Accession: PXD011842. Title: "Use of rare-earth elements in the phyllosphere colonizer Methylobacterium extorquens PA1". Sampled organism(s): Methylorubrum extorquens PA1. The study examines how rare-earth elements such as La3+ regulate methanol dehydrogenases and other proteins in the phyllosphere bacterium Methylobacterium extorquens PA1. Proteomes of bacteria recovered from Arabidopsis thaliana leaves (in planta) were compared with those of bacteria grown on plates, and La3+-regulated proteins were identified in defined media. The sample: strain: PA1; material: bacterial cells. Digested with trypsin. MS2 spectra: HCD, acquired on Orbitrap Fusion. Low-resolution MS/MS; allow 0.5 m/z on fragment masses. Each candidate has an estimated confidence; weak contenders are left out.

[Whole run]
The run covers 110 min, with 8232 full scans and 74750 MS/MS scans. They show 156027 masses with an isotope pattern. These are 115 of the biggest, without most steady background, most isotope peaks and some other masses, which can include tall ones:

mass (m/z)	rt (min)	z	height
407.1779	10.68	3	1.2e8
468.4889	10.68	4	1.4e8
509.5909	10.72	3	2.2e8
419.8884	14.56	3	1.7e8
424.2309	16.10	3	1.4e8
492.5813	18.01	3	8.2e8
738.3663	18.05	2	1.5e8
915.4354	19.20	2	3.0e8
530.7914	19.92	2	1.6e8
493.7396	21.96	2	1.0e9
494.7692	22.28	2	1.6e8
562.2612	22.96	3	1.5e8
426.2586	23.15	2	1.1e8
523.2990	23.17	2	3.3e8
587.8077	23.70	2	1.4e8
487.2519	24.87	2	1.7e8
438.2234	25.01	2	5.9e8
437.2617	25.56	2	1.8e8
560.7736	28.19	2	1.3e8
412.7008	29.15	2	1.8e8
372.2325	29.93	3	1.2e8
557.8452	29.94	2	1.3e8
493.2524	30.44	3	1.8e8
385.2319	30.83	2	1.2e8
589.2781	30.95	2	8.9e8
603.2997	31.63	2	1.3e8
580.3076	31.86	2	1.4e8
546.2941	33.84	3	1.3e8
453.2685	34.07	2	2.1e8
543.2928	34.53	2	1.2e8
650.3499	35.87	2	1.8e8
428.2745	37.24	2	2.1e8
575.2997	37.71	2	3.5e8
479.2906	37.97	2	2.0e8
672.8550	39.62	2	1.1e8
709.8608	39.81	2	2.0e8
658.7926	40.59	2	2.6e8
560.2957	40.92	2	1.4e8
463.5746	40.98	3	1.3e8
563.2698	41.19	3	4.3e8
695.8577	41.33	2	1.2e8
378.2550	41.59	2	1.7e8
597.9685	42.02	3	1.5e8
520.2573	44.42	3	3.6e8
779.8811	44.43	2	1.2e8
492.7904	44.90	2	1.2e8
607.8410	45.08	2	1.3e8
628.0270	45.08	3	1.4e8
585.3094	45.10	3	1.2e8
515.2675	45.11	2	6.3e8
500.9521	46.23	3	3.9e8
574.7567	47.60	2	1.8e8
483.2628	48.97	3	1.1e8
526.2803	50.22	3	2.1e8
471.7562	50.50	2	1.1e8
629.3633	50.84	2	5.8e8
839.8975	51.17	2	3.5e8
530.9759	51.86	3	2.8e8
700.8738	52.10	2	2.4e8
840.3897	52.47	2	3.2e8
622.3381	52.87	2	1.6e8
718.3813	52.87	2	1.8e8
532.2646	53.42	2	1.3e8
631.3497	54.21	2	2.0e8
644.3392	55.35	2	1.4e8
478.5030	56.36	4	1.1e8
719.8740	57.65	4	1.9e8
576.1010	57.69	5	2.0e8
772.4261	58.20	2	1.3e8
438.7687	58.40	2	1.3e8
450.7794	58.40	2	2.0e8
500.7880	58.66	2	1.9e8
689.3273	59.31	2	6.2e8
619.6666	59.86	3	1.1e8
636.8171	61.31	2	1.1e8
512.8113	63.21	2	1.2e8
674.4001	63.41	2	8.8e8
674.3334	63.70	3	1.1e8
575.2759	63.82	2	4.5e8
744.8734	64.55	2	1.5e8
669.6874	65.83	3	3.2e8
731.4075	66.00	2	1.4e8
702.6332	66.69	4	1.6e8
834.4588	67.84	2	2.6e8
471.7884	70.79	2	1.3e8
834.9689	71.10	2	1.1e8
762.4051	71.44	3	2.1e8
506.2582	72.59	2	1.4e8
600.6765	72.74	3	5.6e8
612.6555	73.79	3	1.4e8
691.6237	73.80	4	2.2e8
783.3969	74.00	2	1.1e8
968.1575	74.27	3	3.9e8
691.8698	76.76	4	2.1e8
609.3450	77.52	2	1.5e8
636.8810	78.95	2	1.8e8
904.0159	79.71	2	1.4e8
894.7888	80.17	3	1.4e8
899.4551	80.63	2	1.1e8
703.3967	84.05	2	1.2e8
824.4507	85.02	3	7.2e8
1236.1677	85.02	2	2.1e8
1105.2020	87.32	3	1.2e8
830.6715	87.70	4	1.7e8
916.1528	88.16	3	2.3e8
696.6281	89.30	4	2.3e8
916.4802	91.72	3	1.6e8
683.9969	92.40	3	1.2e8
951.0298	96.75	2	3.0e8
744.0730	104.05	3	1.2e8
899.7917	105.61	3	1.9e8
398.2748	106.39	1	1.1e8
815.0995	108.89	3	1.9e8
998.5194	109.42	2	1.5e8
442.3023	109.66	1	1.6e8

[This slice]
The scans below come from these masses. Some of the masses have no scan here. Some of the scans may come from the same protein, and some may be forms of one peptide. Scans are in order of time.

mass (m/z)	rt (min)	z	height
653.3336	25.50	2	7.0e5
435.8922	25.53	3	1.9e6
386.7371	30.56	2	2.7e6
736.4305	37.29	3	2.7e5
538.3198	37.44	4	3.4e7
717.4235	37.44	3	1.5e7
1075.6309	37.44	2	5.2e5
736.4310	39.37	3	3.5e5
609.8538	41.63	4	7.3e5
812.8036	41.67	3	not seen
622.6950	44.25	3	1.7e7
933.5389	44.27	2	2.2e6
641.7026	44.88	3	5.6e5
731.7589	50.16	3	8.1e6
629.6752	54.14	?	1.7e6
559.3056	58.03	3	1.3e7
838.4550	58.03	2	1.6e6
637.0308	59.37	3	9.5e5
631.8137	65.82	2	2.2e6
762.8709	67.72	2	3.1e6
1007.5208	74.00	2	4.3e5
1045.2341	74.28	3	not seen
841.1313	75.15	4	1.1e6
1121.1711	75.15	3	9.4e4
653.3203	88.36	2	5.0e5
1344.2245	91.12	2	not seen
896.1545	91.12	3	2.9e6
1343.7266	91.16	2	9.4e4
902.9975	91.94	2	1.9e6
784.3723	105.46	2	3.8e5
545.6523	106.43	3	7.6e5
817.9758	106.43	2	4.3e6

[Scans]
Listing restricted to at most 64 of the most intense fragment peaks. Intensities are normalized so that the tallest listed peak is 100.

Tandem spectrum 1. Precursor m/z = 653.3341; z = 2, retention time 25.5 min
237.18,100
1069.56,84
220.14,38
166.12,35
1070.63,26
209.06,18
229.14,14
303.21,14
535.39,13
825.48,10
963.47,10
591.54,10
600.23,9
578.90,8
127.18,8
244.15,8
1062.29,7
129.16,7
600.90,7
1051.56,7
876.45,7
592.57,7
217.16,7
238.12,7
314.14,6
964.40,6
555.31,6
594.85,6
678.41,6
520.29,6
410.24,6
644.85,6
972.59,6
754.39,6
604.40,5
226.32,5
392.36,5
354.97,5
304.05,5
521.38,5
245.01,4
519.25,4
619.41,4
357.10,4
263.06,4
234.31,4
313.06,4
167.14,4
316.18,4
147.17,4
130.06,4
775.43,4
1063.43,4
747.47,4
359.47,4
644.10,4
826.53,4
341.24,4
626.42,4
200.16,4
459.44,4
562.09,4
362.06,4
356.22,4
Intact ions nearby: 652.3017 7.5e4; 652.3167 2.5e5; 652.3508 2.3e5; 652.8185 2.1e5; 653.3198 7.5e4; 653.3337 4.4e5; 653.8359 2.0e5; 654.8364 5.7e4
Putative IDs:
  VHPFAGAAYGTSK	almost certain
Source protein: Short-chain dehydrogenase/reductase SDR (fixR, A0A2N9AK72, Methylorubrum extorquens)
Fragment ions: 129.16 [y1-H2O], 147.17 [y1], 209.06 [a2], 217.16 [y2-NH3], 234.31 [y2], 237.18 [b2], 316.18 [b3-H2O], 392.36 [y4], 535.39 [y11^2], 555.31 [y5], 591.54 [b6-H2O], 626.42 [y6], 754.39 [y8], 825.48 [y9], 826.53 [y9 13C], 972.59 [y10], 1051.56 [y11-H2O], 1069.56 [y11], 1070.63 [y11 13C]

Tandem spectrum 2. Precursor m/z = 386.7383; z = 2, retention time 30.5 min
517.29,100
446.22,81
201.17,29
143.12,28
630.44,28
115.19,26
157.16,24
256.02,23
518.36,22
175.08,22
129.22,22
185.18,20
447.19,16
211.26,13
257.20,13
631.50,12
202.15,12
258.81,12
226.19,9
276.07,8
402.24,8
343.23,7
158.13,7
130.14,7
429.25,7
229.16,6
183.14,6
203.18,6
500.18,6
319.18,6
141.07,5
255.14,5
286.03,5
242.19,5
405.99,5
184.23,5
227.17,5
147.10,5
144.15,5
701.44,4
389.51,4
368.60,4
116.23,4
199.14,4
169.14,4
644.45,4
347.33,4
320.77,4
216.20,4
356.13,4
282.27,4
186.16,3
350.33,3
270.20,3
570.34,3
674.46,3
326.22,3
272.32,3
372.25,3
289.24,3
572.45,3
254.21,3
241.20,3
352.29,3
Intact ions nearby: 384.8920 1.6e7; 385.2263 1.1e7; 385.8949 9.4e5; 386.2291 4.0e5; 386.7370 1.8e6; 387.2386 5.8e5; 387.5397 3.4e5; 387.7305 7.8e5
Putative IDs:
  AALAGLTR	almost certain
Source protein: Short-chain dehydrogenase/reductase SDR (fixR, A0A2N9AK72, Methylorubrum extorquens)
Fragment ions: 115.19 [a2], 143.12 [b2], 157.16 [y1-H2O], 175.08 [y1], 256.02 [b3], 276.07 [y2], 429.25 [y4-NH3], 446.22 [y4], 447.19 [y4 13C], 517.29 [y5], 518.36 [y5 13C], 630.44 [y6], 631.50 [y6 13C], 701.44 [y7]

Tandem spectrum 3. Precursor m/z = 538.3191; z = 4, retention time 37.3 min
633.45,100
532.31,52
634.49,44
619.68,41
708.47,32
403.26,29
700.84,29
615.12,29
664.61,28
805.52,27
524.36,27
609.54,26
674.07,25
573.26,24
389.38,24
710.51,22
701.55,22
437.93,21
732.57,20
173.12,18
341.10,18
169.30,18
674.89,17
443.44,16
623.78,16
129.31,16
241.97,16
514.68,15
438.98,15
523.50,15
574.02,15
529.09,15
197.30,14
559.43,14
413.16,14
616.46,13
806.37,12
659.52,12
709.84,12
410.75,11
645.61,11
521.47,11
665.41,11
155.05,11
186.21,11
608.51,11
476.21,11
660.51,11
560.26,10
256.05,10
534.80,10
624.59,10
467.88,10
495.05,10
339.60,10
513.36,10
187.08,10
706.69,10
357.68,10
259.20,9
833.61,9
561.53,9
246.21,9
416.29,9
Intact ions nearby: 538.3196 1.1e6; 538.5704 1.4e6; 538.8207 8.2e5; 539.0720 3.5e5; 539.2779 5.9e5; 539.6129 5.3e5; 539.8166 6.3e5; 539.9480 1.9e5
Putative IDs:
  VGKKPVPVPSGVTATVTGQTVK	almost certain
Source protein: Large ribosomal subunit protein uL6 (rplF, A9W4S5, Methylorubrum extorquens)
Fragment ions: 246.21 [y2], 532.31 [y5], 609.54 [b6], 633.45 [y6], 634.49 [y6 13C], 659.52 [b14^2], 706.69 [b7], 732.57 [y7], 805.52 [b8], 806.37 [b8 13C], 833.61 [y8]

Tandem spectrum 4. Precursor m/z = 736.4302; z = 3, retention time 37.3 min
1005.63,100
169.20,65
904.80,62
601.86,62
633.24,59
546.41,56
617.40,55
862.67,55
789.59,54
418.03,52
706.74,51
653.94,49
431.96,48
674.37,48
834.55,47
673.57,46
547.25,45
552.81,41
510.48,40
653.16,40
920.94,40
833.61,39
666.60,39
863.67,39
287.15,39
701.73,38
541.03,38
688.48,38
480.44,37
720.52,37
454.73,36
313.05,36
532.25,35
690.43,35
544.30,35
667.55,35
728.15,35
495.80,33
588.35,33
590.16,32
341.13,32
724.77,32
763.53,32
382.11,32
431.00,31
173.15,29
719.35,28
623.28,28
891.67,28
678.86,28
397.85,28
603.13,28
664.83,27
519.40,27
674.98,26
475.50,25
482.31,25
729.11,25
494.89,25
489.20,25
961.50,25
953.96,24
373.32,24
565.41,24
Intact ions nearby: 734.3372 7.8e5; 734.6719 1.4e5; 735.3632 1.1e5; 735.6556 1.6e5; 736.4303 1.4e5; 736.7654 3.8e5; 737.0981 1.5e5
Against scan 3, the neutral mass is about 57.02 Da heavier. Recurring here: that scan's y8. Shifted by that mass: that scan's b6 to 666.60, b7 to 763.53, b8 to 862.67.
Putative IDs:
  [Carbamidomethyl]-VGKKPVPVPSGVTATVTGQTVK	about even
Source protein: Large ribosomal subunit protein uL6 (rplF, A9W4S5, Methylorubrum extorquens), if the peptide is right
Fragment ions: 431.96 [b8^2], 475.50 [y4], 480.44 [b9^2], 552.81 [y11^2 or b11^2], 601.86 [b12^2], 666.60 [b6], 673.57 [y14^2], 763.53 [b7], 833.61 [y8], 862.67 [b8], 863.67 [b8 13C], 1005.63 [y10]

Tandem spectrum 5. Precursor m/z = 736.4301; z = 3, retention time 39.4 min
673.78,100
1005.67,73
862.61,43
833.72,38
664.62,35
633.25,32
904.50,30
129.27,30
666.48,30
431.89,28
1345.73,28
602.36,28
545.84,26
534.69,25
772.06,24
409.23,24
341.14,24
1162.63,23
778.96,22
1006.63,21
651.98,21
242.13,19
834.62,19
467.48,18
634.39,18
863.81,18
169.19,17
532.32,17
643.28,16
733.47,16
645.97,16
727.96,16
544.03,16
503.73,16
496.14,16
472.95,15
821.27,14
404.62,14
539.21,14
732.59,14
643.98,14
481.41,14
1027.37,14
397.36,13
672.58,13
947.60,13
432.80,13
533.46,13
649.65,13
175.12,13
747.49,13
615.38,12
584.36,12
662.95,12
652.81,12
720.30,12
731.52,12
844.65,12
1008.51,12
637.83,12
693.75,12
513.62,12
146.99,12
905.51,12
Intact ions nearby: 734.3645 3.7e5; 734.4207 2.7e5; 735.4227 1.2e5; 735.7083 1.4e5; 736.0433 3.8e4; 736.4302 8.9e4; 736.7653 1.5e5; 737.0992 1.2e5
Putative IDs:
  [Carbamidomethyl]-VGKKPVPVPSGVTATVTGQTVK	less likely
Source protein: Large ribosomal subunit protein uL6 (rplF, A9W4S5, Methylorubrum extorquens), if the peptide is right
Fragment ions: 431.89 [b8^2], 532.32 [y5], 602.36 [b12^2], 633.25 [y6], 664.62 [y14-H2O^2], 666.48 [b6], 673.78 [y14^2], 732.59 [y7], 778.96 [b16-H2O^2], 821.27 [y17^2], 833.72 [y8], 844.65 [b8-H2O], 862.61 [b8], 863.81 [b8 13C], 904.50 [y9], 905.51 [y9 13C], 1005.67 [y10], 1006.63 [y10 13C], 1345.73 [y14]

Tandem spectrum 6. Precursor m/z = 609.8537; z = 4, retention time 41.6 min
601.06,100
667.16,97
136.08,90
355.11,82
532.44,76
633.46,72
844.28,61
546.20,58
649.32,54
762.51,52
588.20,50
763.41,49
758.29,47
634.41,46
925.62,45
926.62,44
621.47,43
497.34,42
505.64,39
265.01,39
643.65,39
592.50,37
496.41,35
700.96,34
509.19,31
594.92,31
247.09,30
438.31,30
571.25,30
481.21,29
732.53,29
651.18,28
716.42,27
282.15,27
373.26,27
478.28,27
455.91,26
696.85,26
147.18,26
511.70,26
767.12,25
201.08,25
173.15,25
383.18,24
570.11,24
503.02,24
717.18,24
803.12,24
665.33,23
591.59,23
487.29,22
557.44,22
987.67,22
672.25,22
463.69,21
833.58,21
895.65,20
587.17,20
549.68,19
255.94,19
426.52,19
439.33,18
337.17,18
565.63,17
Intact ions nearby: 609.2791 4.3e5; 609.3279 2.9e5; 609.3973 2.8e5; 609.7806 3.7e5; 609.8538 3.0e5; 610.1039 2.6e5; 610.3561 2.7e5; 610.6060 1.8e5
Relative to scan 3, this peptide measures about 286.14 Da heavier. Shared peaks include scan 3's y5, y6, y7 and y8. Moved by the same mass: scan 3's b6 to 895.65 (b8 here).
Putative IDs:
  SRVGK[Carbamyl]KPVPVPSGVTATVTGQTVK	about even
  SRVGKK[Carbamyl]PVPVPSGVTATVTGQTVK	less likely
  [Carbamyl]-SRVGKKPVPVPSGVTATVTGQTVK	less likely
Source protein: Large ribosomal subunit protein uL6 (rplF, A9W4S5, Methylorubrum extorquens)
Fragment ions (best match): 147.18 [y1], 383.18 [b4-NH3], 478.28 [b14^3], 532.44 [y5], 571.25 [b5], 594.92 [b11^2], 633.46 [y6], 667.16 [b13^2], 716.42 [b14^2], 732.53 [y7], 767.12 [b15^2], 833.58 [y8], 895.65 [b8]

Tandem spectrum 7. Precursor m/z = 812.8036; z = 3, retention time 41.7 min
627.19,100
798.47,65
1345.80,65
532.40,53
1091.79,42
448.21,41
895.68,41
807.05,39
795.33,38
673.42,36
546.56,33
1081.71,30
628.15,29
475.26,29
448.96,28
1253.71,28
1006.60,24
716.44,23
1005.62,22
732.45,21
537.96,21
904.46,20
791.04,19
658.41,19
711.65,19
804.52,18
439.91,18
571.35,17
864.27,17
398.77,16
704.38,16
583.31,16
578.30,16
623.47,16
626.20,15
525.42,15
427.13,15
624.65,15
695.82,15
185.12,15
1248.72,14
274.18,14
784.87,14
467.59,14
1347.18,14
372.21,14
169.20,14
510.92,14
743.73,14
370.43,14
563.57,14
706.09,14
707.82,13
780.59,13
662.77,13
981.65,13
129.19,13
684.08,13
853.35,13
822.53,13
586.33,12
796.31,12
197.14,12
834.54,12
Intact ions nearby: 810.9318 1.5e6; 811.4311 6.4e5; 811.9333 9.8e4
Putative IDs:
  SRVGK[Carbamyl]KPVPVPSGVTATVTGQTVK	less likely
  SRVGKK[Carbamyl]PVPVPSGVTATVTGQTVK	less likely
Source protein: Large ribosomal subunit protein uL6 (rplF, A9W4S5, Methylorubrum extorquens), if the peptide is right
Fragment ions (best match): 129.19 [y1-H2O], 398.77 [b7^2], 448.21 [b8^2], 475.26 [y4], 532.40 [y5], 546.56 [b10^2], 571.35 [b5], 673.42 [y14^2], 716.44 [b14^2], 732.45 [y7], 807.05 [p-H2O^3], 853.35 [b17^2], 895.68 [b8], 904.46 [y9], 981.65 [b20^2], 1005.62 [y10], 1091.79 [b10], 1248.72 [y13], 1345.80 [y14]

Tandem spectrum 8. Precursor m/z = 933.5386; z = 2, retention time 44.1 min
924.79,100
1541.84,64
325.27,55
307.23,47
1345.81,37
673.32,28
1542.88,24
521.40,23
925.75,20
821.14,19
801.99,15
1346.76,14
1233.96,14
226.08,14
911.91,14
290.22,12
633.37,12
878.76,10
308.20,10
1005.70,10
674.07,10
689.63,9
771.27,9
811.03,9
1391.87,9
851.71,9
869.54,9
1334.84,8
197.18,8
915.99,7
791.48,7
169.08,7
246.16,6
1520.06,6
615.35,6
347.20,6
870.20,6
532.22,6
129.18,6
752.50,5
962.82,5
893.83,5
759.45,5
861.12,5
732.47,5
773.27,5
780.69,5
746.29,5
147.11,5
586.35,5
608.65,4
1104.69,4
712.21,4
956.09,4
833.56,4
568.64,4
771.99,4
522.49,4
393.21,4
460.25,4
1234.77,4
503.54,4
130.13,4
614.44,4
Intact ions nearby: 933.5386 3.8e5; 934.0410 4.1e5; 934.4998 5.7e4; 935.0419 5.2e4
Relative to scan 3, the neutral mass is about 284.18 Da lighter. Recurring here: scan 3's y2, y5, y6, y7 and y8. Shifted by that mass: that scan's b6 to 325.27 (b3 here), b8 to 521.40 (b5 here).
Putative IDs:
  KPVPVPSGVTATVTGQTVK	almost certain
Source protein: Large ribosomal subunit protein uL6 (rplF, A9W4S5, Methylorubrum extorquens)
Fragment ions: 129.18 [y1-H2O], 147.11 [y1], 226.08 [b2], 246.16 [y2], 307.23 [b3-H2O], 325.27 [b3], 347.20 [y3], 521.40 [b5], 522.49 [b5 13C], 532.22 [y5], 615.35 [y6-H2O], 633.37 [y6], 673.32 [y14^2], 732.47 [y7], 801.99 [b17-H2O^2], 811.03 [b17^2], 821.14 [y17^2], 833.56 [y8], 851.71 [b18-H2O^2], 869.54 [y18^2], 924.79 [p-H2O^2], 1005.70 [y10], 1104.69 [y11], 1233.96 [b13], 1234.77 [b13 13C], 1334.84 [b14], 1345.81 [y14], 1346.76 [y14 13C], 1391.87 [b15], 1520.06 [b16], 1541.84 [y16], 1542.88 [y16 13C]

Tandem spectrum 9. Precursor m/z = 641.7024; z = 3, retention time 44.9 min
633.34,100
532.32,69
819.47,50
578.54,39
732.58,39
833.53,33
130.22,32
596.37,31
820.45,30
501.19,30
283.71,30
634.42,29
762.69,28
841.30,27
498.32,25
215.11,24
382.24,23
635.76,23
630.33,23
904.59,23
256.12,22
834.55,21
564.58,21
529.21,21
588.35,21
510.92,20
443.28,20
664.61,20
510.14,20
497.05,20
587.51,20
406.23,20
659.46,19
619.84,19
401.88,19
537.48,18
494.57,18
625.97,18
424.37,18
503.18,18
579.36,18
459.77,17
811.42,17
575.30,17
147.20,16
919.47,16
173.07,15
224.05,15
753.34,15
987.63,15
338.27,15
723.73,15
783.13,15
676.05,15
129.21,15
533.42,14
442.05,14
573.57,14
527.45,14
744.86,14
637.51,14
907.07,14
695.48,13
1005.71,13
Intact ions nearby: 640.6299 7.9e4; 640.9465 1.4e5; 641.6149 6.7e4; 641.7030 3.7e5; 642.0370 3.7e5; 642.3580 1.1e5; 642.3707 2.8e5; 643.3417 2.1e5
Compared with scan 8, this peptide measures about 57.02 Da heavier. The peaks in common include scan 8's y1, y5, y6, y7, y8 and y10. Moved by the same mass: that scan's b3 to 382.24, b5 to 578.54.
Putative IDs:
  [Carbamidomethyl]-KPVPVPSGVTATVTGQTVK	about even
Source protein: Large ribosomal subunit protein uL6 (rplF, A9W4S5, Methylorubrum extorquens), if the peptide is right
Fragment ions: 129.21 [y1-H2O], 147.20 [y1], 338.27 [b6^2], 382.24 [b3], 459.77 [b9^2], 532.32 [y5], 533.42 [y5 13C], 578.54 [b5], 579.36 [b5 13C], 596.37 [b12^2], 633.34 [y6], 634.42 [y6 13C], 732.58 [y7], 762.69 [b7 or y16-H2O^2], 819.47 [b8], 820.45 [b8 13C], 833.53 [y8], 834.55 [y8 13C], 904.59 [y9], 1005.71 [y10]

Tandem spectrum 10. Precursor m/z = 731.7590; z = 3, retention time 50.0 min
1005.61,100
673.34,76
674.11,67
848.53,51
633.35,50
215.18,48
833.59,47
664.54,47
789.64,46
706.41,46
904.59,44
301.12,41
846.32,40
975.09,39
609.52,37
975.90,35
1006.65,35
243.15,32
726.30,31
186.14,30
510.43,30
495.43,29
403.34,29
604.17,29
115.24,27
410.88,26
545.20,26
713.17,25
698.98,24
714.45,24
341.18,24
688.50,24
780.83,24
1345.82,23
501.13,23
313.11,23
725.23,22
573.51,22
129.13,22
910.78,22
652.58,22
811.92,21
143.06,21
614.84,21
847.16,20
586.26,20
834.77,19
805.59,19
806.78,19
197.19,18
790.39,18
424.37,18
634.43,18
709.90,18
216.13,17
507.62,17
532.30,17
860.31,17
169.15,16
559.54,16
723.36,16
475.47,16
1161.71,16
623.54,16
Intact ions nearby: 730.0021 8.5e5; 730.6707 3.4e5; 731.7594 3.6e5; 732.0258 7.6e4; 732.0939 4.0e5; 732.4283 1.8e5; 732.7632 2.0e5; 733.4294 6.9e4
Putative IDs: no peptide assigned

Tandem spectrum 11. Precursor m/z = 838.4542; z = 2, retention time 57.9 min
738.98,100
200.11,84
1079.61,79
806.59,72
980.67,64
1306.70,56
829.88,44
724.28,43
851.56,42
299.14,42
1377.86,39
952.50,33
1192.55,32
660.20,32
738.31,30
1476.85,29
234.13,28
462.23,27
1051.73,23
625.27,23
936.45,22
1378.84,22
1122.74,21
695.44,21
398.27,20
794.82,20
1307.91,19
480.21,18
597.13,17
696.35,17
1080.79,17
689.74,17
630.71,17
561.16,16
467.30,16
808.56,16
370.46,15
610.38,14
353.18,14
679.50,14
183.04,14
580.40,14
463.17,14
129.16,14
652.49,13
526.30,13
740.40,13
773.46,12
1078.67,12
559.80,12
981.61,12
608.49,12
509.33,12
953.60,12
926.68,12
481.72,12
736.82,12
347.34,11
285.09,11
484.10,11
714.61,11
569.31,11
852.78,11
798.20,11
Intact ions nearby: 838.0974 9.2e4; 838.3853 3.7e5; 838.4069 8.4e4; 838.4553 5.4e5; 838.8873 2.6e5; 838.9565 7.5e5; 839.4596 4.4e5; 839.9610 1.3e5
Putative IDs:
  AQVANLVEGVSKGFEK	almost certain
Source protein: Large ribosomal subunit protein uL6 (rplF, A9W4S5, Methylorubrum extorquens)
Fragment ions: 129.16 [y1-H2O], 183.04 [b2-NH3], 200.11 [b2], 299.14 [b3], 353.18 [b4-NH3], 462.23 [y4-H2O], 467.30 [b5-NH3], 480.21 [y4], 569.31 [a6], 580.40 [b6-NH3], 597.13 [y11^2], 608.49 [y5], 679.50 [b7-NH3], 695.44 [y6], 738.98 [y14^2], 829.88 [p-H2O^2], 851.56 [y8], 980.67 [y9], 981.61 [b10], 1079.61 [y10], 1080.79 [y10 13C], 1192.55 [y11], 1306.70 [y12], 1377.86 [y13], 1378.84 [y13 13C], 1476.85 [y14]

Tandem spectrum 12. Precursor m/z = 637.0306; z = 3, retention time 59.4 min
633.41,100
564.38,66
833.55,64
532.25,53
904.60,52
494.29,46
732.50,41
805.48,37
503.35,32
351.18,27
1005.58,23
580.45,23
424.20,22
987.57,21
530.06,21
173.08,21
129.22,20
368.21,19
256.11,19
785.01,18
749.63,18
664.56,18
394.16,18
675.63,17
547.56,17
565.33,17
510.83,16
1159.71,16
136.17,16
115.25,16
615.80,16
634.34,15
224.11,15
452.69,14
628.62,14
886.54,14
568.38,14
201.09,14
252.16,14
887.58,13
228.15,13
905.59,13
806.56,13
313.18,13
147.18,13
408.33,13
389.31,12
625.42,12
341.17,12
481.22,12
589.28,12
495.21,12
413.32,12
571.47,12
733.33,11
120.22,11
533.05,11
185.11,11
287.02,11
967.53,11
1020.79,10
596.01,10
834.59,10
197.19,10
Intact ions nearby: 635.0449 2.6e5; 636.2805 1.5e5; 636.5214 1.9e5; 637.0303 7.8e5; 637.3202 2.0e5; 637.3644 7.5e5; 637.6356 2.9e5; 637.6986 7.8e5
Putative IDs:
  K[Carbamyl]PVPVPSGVTATVTGQTVK	about even
  [Carbamyl]-KPVPVPSGVTATVTGQTVK	about even
Source protein: Large ribosomal subunit protein uL6 (rplF, A9W4S5, Methylorubrum extorquens), if the peptide is right
Fragment ions (best match): 147.18 [y1], 228.15 [y2-H2O], 252.16 [b2-NH3], 368.21 [b3], 452.69 [y9^2 or b9^2], 494.29 [b10-H2O^2 or y10-H2O^2], 503.35 [y10^2 or b10^2], 530.06 [b11-H2O^2], 532.25 [y5], 533.05 [y5 13C], 564.38 [b5], 565.33 [b5 13C], 580.45 [b12-H2O^2], 589.28 [b12^2], 633.41 [y6], 634.34 [y6 13C], 664.56 [y14-H2O^2], 732.50 [y7], 733.33 [y7 13C], 805.48 [b8], 806.56 [b8 13C], 833.55 [y8], 834.59 [y8 13C], 886.54 [b9-H2O or y9-H2O], 904.60 [b9 or y9], 987.57 [b10-H2O or y10-H2O], 1005.58 [y10 or b10], 1159.71 [b12-H2O]

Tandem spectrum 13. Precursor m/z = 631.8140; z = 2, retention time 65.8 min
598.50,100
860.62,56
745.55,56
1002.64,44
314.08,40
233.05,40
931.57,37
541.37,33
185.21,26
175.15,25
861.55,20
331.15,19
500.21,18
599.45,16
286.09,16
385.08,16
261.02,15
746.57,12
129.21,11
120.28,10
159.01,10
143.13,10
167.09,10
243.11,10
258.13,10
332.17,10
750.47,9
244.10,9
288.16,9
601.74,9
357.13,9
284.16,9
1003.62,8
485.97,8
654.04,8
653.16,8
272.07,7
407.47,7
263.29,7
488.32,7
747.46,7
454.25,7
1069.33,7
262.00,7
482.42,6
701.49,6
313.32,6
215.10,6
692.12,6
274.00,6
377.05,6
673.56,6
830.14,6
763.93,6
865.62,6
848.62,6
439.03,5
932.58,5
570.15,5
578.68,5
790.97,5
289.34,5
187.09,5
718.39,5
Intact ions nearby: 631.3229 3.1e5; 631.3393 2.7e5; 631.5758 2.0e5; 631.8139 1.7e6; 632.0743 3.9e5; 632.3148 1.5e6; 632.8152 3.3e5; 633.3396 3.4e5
Putative IDs:
  EMAADFGPLGVR	almost certain
Source protein: Short-chain dehydrogenase/reductase SDR (fixR, A0A2N9AK72, Methylorubrum extorquens)
Fragment ions: 120.28 [imm. F], 175.15 [y1], 233.05 [a2], 243.11 [b2-H2O], 261.02 [b2], 313.32 [y3-H2O], 314.08 [b3-H2O], 331.15 [y3], 385.08 [b4-H2O], 500.21 [b5-H2O], 541.37 [y5], 598.50 [y6], 599.45 [y6 13C], 745.55 [y7], 746.57 [y7 13C], 860.62 [y8], 861.55 [y8 13C], 931.57 [y9], 1002.64 [y10], 1003.62 [y10 13C]

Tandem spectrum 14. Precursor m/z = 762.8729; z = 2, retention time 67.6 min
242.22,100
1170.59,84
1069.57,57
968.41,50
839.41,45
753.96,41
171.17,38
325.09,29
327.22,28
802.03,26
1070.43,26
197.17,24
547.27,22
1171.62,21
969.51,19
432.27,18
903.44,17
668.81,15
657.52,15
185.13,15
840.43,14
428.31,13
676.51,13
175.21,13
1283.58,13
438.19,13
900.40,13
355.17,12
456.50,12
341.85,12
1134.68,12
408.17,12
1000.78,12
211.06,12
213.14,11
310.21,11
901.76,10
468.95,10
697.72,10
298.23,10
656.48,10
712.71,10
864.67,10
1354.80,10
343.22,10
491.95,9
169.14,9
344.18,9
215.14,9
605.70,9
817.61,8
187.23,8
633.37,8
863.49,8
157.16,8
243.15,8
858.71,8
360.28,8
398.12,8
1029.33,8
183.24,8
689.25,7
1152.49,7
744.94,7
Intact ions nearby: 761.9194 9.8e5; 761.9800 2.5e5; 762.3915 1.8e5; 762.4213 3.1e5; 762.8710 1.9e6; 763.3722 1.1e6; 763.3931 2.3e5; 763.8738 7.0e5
Putative IDs:
  LGALTTEYEDWAR	almost certain
Source protein: Short-chain dehydrogenase/reductase SDR (fixR, A0A2N9AK72, Methylorubrum extorquens)
Fragment ions: 157.16 [y1-H2O], 171.17 [b2], 175.21 [y1], 242.22 [b3], 327.22 [a4], 355.17 [b4], 428.31 [a5], 432.27 [y3], 547.27 [y4], 753.96 [p-H2O^2], 839.41 [y6], 840.43 [y6 13C], 968.41 [y7], 969.51 [y7 13C], 1069.57 [y8], 1070.43 [y8 13C], 1152.49 [y9-H2O], 1170.59 [y9], 1171.62 [y9 13C], 1283.58 [y10], 1354.80 [y11]

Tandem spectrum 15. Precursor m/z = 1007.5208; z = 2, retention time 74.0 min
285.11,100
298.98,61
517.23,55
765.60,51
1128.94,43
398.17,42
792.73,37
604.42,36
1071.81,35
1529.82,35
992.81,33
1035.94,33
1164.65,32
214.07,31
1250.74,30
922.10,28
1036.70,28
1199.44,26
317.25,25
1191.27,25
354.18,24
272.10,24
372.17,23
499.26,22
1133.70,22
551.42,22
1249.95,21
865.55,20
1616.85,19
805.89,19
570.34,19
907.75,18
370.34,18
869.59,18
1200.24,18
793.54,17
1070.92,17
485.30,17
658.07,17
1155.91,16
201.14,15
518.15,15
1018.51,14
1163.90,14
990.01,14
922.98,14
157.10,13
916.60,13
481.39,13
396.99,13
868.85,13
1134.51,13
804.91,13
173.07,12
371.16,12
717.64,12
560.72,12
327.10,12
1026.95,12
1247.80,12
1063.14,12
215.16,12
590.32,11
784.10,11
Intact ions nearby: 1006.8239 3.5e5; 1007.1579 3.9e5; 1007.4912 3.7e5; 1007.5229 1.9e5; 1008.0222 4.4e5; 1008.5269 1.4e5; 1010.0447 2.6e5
Putative IDs:
  VNAISPGEIDTSILSPGTDK	highly likely
Source protein: Short-chain dehydrogenase/reductase SDR (fixR, A0A2N9AK72, Methylorubrum extorquens)
Fragment ions: 214.07 [b2], 285.11 [b3], 398.17 [b4], 485.30 [b5], 499.26 [y5-H2O], 517.23 [y5], 518.15 [y5 13C], 604.42 [y6], 765.60 [y15^2], 865.55 [y17^2], 1018.51 [y10], 1529.82 [y15], 1616.85 [y16]

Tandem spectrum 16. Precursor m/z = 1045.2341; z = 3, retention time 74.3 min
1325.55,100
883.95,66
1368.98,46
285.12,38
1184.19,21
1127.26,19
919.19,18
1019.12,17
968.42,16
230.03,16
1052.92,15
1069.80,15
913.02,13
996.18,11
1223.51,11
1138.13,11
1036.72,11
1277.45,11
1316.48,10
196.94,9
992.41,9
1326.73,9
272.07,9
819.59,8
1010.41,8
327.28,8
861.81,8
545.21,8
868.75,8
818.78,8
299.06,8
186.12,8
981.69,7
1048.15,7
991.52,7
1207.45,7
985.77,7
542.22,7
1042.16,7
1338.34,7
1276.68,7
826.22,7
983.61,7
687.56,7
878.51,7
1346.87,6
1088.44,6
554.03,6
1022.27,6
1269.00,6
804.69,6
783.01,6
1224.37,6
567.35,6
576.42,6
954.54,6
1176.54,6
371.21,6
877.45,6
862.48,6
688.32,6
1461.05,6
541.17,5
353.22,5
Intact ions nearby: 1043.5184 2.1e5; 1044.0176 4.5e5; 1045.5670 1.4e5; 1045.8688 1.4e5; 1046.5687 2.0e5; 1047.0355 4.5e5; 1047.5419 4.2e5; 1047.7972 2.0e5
Putative IDs:
  VNAISPGEIDTSILSPGTDKLVEQIPQRR	highly likely
Source protein: Short-chain dehydrogenase/reductase SDR (fixR, A0A2N9AK72, Methylorubrum extorquens)
Fragment ions: 196.94 [b2-NH3], 230.03 [y3^2], 285.12 [b3], 818.78 [y14^2], 862.48 [y15^2], 883.95 [y24^3], 913.02 [y25^3], 919.19 [y16^2], 996.18 [b10], 1010.41 [y18-NH3^2 or y18-H2O^2], 1019.12 [y18^2], 1069.80 [y19^2], 1127.26 [y20^2], 1276.68 [y23^2], 1316.48 [y24-NH3^2 or y24-H2O^2], 1325.55 [y24^2], 1368.98 [y25^2]

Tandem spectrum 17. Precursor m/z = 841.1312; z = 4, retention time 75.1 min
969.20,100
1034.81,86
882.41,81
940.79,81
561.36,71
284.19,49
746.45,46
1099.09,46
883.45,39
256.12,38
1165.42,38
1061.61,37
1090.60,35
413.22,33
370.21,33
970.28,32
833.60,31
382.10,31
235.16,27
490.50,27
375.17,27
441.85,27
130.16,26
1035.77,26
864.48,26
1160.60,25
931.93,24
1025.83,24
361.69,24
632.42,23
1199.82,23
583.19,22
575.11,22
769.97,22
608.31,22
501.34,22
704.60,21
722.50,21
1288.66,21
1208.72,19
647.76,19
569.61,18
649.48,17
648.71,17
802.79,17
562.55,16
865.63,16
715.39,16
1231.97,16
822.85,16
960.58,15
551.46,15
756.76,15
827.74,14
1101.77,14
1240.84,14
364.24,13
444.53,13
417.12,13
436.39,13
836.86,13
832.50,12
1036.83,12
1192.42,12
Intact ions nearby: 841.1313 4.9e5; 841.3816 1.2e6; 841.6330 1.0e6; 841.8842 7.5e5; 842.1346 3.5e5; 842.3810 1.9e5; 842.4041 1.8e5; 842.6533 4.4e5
Putative IDs:
  HPFPENC[Carbamidomethyl]PWEMGPEDHLQVDLSNAADTVR	almost certain
Source protein: Short-chain dehydrogenase/reductase SDR (fixR, A0A2N9AK72, Methylorubrum extorquens)
Fragment ions: 235.16 [b2], 256.12 [y2-H2O], 361.69 [b6^2], 364.24 [b3-H2O], 375.17 [y3], 382.10 [b3], 441.85 [b7^2], 490.50 [y4 or b8^2], 561.36 [y5], 562.55 [y5 13C], 608.31 [b5], 632.42 [y6], 647.76 [b10^2], 722.50 [b6], 746.45 [y7], 769.97 [y14^2], 827.74 [y15^2 or y22^3], 833.60 [y8], 836.86 [p-H2O^4], 864.48 [b7-H2O], 865.63 [b7-H2O 13C], 882.41 [b7], 883.45 [b7 13C], 940.79 [y17^2], 969.20 [y18^2], 1034.81 [y19^2], 1061.61 [y10], 1099.09 [y20^2], 1101.77 [b18^2], 1160.60 [y11], 1165.42 [b9], 1192.42 [y21^2], 1208.72 [b20^2], 1240.84 [y22^2], 1288.66 [y12]

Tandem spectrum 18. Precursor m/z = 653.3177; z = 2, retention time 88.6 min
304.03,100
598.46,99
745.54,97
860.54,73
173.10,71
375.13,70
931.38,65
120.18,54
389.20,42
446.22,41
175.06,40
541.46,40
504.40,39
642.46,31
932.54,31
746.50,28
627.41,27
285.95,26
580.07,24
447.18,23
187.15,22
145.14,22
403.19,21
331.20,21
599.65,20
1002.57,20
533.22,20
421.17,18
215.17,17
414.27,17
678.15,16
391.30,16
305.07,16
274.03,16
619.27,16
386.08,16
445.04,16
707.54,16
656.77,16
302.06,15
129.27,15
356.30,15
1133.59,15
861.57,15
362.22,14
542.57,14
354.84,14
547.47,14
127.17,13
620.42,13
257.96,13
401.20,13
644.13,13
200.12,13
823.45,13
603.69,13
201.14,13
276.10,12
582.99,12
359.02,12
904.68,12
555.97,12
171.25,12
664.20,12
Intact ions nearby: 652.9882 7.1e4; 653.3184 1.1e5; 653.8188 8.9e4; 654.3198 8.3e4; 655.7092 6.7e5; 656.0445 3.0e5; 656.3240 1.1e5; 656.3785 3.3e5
Relative to scan 13, the neutral mass is about 43.01 Da heavier. The peaks in common include that scan's y1, y3, y5, y6, y7, y8, y9 and y10. Moved by the same mass: scan 13's b2 to 304.03.
Putative IDs:
  [Carbamyl]-EMAADFGPLGVR	highly likely
Source protein: Short-chain dehydrogenase/reductase SDR (fixR, A0A2N9AK72, Methylorubrum extorquens)
Fragment ions: 120.18 [imm. F], 145.14 [a1], 173.10 [b1], 175.06 [y1], 274.03 [y2], 276.10 [a2], 304.03 [b2], 331.20 [y3], 375.13 [b3], 446.22 [b4], 533.22 [a5], 541.46 [y5], 542.57 [y5 13C], 598.46 [y6], 599.65 [y6 13C], 745.54 [y7], 746.50 [y7 13C], 860.54 [y8], 861.57 [y8 13C], 931.38 [y9], 932.54 [y9 13C], 1002.57 [y10], 1133.59 [y11]

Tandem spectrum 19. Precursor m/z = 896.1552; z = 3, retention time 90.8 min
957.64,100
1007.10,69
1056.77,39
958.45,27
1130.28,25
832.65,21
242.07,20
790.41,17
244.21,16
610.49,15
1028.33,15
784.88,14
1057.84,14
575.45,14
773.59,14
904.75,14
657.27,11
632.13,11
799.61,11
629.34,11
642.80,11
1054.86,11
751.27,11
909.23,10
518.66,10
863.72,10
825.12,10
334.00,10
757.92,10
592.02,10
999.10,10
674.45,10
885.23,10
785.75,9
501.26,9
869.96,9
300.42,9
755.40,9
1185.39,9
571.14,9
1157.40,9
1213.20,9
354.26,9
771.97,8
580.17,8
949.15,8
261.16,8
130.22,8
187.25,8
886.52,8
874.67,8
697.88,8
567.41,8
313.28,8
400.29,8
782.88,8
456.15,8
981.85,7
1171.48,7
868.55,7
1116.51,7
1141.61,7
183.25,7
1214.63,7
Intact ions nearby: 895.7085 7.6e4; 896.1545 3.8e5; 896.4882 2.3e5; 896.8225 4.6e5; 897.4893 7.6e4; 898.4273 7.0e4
Putative IDs:
  GELQFVVPSQVVVEFKDGAVSVQPK	almost certain
Source protein: Large ribosomal subunit protein uL6 (rplF, A9W4S5, Methylorubrum extorquens)
Fragment ions: 130.22 [y1-NH3], 187.25 [b2], 244.21 [y2], 300.42 [b3], 354.26 [y3-H2O], 400.29 [a4], 575.45 [b5], 642.80 [b12^2], 657.27 [y6 or b6-NH3], 674.45 [b6], 755.40 [b7-H2O], 773.59 [b7], 885.23 [b16-H2O^2], 909.23 [y17^2], 957.64 [b9 or y18^2], 1007.10 [y19^2], 1056.77 [y20^2], 1130.28 [y21^2], 1185.39 [y22-H2O^2], 1213.20 [b23-H2O^2]

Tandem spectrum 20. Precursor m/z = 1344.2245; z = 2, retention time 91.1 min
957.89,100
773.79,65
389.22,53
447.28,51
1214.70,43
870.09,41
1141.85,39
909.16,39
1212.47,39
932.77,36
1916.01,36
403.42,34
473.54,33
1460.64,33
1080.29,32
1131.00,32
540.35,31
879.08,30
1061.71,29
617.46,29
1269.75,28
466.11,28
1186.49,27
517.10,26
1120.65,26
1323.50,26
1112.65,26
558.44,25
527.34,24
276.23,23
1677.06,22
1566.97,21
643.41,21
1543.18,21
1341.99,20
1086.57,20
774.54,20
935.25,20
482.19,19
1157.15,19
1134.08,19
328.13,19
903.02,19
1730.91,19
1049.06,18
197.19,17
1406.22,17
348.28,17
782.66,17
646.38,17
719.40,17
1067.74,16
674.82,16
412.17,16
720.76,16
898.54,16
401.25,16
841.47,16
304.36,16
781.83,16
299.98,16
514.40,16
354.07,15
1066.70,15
Putative IDs: not identified

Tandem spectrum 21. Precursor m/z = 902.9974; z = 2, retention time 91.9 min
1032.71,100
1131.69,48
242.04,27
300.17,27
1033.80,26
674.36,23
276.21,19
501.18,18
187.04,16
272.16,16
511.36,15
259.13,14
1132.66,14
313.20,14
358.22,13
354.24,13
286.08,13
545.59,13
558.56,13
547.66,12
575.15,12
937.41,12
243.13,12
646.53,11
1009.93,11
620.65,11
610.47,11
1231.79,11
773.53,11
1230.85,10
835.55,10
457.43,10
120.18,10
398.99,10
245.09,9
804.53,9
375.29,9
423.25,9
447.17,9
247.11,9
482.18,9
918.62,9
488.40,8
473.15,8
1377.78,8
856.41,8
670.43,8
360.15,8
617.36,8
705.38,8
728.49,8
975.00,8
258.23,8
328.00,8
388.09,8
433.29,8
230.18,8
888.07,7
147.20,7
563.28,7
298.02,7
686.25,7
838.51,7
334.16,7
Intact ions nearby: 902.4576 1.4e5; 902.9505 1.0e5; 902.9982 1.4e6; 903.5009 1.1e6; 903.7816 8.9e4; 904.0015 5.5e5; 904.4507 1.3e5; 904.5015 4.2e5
Relative to scan 19, the neutral mass is about 881.46 Da lighter. The peaks in common include that scan's b2, b3, b5, b6 and b7.
Putative IDs:
  GELQFVVPSQVVVEFK	almost certain
Source protein: Large ribosomal subunit protein uL6 (rplF, A9W4S5, Methylorubrum extorquens)
Fragment ions: 120.18 [imm. F], 147.20 [y1], 187.04 [b2], 272.16 [a3], 276.21 [y2-H2O], 300.17 [b3], 423.25 [y3], 575.15 [b5], 674.36 [b6], 773.53 [b7], 1032.71 [y9], 1033.80 [y9 13C], 1131.69 [y10], 1132.66 [y10 13C], 1230.85 [y11], 1377.78 [y12]

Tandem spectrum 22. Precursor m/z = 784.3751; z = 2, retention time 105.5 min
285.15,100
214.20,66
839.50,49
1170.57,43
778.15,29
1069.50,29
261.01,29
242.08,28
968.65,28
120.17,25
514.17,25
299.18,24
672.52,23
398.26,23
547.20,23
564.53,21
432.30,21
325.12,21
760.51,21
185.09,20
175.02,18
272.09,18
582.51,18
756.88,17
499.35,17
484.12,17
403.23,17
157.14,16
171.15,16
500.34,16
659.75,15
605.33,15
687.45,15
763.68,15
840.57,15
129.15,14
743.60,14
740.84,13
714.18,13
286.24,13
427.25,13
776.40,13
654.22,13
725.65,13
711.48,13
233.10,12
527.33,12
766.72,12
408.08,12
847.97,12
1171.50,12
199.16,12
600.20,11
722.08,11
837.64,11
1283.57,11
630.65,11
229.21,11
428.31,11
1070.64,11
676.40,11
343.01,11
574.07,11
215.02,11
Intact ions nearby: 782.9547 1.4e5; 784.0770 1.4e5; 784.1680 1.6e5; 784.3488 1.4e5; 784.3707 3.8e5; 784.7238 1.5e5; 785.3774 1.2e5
Relative to scan 14, the neutral mass is about 43.00 Da heavier. The peaks in common include that scan's y3, y4, y6, y8, y9 and y10. Shifted by that mass: scan 14's b2 to 214.20, b3 to 285.15, b4 to 398.26.
Putative IDs:
  [Carbamyl]-LGALTTEYEDWAR	highly likely
Source protein: Short-chain dehydrogenase/reductase SDR (fixR, A0A2N9AK72, Methylorubrum extorquens)
Fragment ions: 129.15 [a1], 157.14 [b1], 214.20 [b2], 229.21 [y2-NH3], 285.15 [b3], 398.26 [b4], 432.30 [y3], 499.35 [b5], 547.20 [y4], 676.40 [y5], 711.48 [b7-H2O], 839.50 [y6], 840.57 [y6 13C], 1069.50 [y8], 1070.64 [y8 13C], 1170.57 [y9], 1171.50 [y9 13C], 1283.57 [y10]

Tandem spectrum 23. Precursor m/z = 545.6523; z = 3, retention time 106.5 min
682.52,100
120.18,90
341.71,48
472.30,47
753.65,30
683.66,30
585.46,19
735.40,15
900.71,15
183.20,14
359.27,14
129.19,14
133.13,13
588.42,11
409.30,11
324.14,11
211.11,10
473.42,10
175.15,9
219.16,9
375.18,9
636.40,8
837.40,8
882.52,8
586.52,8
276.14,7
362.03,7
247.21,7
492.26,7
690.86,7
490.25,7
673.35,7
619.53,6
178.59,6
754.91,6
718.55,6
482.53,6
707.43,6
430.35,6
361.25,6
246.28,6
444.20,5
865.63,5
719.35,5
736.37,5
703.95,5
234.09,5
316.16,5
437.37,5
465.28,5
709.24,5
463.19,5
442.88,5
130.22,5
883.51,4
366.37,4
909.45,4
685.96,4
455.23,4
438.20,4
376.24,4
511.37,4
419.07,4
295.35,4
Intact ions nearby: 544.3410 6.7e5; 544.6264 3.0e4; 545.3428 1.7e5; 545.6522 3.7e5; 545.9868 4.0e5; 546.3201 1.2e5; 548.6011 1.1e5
Putative IDs:
  VFQVNFFAPILLAR	almost certain
Source protein: Short-chain dehydrogenase/reductase SDR (fixR, A0A2N9AK72, Methylorubrum extorquens)
Fragment ions: 120.18 [imm. F], 175.15 [y1], 219.16 [a2], 246.28 [y2], 247.21 [b2], 341.71 [y6^2], 359.27 [y3], 375.18 [b3], 472.30 [y4], 473.42 [y4 13C], 585.46 [y5], 586.52 [y5 13C], 588.42 [b5], 682.52 [y6], 683.66 [y6 13C], 735.40 [b6], 736.37 [b6 13C], 753.65 [y7], 882.52 [b7], 883.51 [b7 13C], 900.71 [y8]

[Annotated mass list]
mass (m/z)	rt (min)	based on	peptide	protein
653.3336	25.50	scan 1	VHPFAGAAYGTSK	fixR
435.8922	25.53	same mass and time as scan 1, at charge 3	VHPFAGAAYGTSK	fixR
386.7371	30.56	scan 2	AALAGLTR	fixR
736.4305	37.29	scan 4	[Carbamidomethyl]-VGKKPVPVPSGVTATVTGQTVK (uncertain)	rplF, if the peptide is right
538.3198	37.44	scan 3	VGKKPVPVPSGVTATVTGQTVK	rplF
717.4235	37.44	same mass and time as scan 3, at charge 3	VGKKPVPVPSGVTATVTGQTVK	rplF
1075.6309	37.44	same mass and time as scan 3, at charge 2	VGKKPVPVPSGVTATVTGQTVK	rplF
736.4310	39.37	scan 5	[Carbamidomethyl]-VGKKPVPVPSGVTATVTGQTVK (only a guess)	rplF, if the peptide is right
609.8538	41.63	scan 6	SRVGK[Carbamyl]KPVPVPSGVTATVTGQTVK (site uncertain)	rplF
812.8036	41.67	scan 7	SRVGK[Carbamyl]KPVPVPSGVTATVTGQTVK (only a guess)	rplF, if the peptide is right
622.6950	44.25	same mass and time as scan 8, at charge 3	KPVPVPSGVTATVTGQTVK	rplF
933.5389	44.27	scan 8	KPVPVPSGVTATVTGQTVK	rplF
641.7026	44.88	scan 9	[Carbamidomethyl]-KPVPVPSGVTATVTGQTVK (uncertain)	rplF, if the peptide is right
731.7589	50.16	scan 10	no label	-
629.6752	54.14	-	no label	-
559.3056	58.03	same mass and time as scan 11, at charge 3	AQVANLVEGVSKGFEK	rplF
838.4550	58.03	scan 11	AQVANLVEGVSKGFEK	rplF
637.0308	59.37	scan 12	K[Carbamyl]PVPVPSGVTATVTGQTVK (only a guess)	rplF, if the peptide is right
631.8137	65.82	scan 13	EMAADFGPLGVR	fixR
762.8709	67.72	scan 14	LGALTTEYEDWAR	fixR
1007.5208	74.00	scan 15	VNAISPGEIDTSILSPGTDK	fixR
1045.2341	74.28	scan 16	VNAISPGEIDTSILSPGTDKLVEQIPQRR	fixR
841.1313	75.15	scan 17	HPFPENC[Carbamidomethyl]PWEMGPEDHLQVDLSNAADTVR	fixR
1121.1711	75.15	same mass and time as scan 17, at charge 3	HPFPENC[Carbamidomethyl]PWEMGPEDHLQVDLSNAADTVR	fixR
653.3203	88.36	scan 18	[Carbamyl]-EMAADFGPLGVR	fixR
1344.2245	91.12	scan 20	no label	-
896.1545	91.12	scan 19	GELQFVVPSQVVVEFKDGAVSVQPK	rplF
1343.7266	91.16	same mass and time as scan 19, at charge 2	GELQFVVPSQVVVEFKDGAVSVQPK	rplF
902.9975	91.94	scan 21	GELQFVVPSQVVVEFK	rplF
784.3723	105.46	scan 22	[Carbamyl]-LGALTTEYEDWAR	fixR
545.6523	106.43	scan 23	VFQVNFFAPILLAR	fixR
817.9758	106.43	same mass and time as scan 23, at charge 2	VFQVNFFAPILLAR	fixR

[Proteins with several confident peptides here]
- Scans 1, 2, 13, 14, 15, 16, 17, 18, 22 and 23: 8 peptides of Short-chain dehydrogenase/reductase SDR (fixR, A0A2N9AK72, Methylorubrum extorquens). These scans cover residues 41-69, 104-130 and 154-215 of its 250 residues.
- Scans 3, 6, 8, 11, 19 and 21: 6 peptides of Large ribosomal subunit protein uL6 (rplF, A9W4S5, Methylorubrum extorquens). These scans cover residues 2-25, 31-55 and 70-85 of its 177 residues. Scans 4, 5, 7, 9 and 12 may belong here too.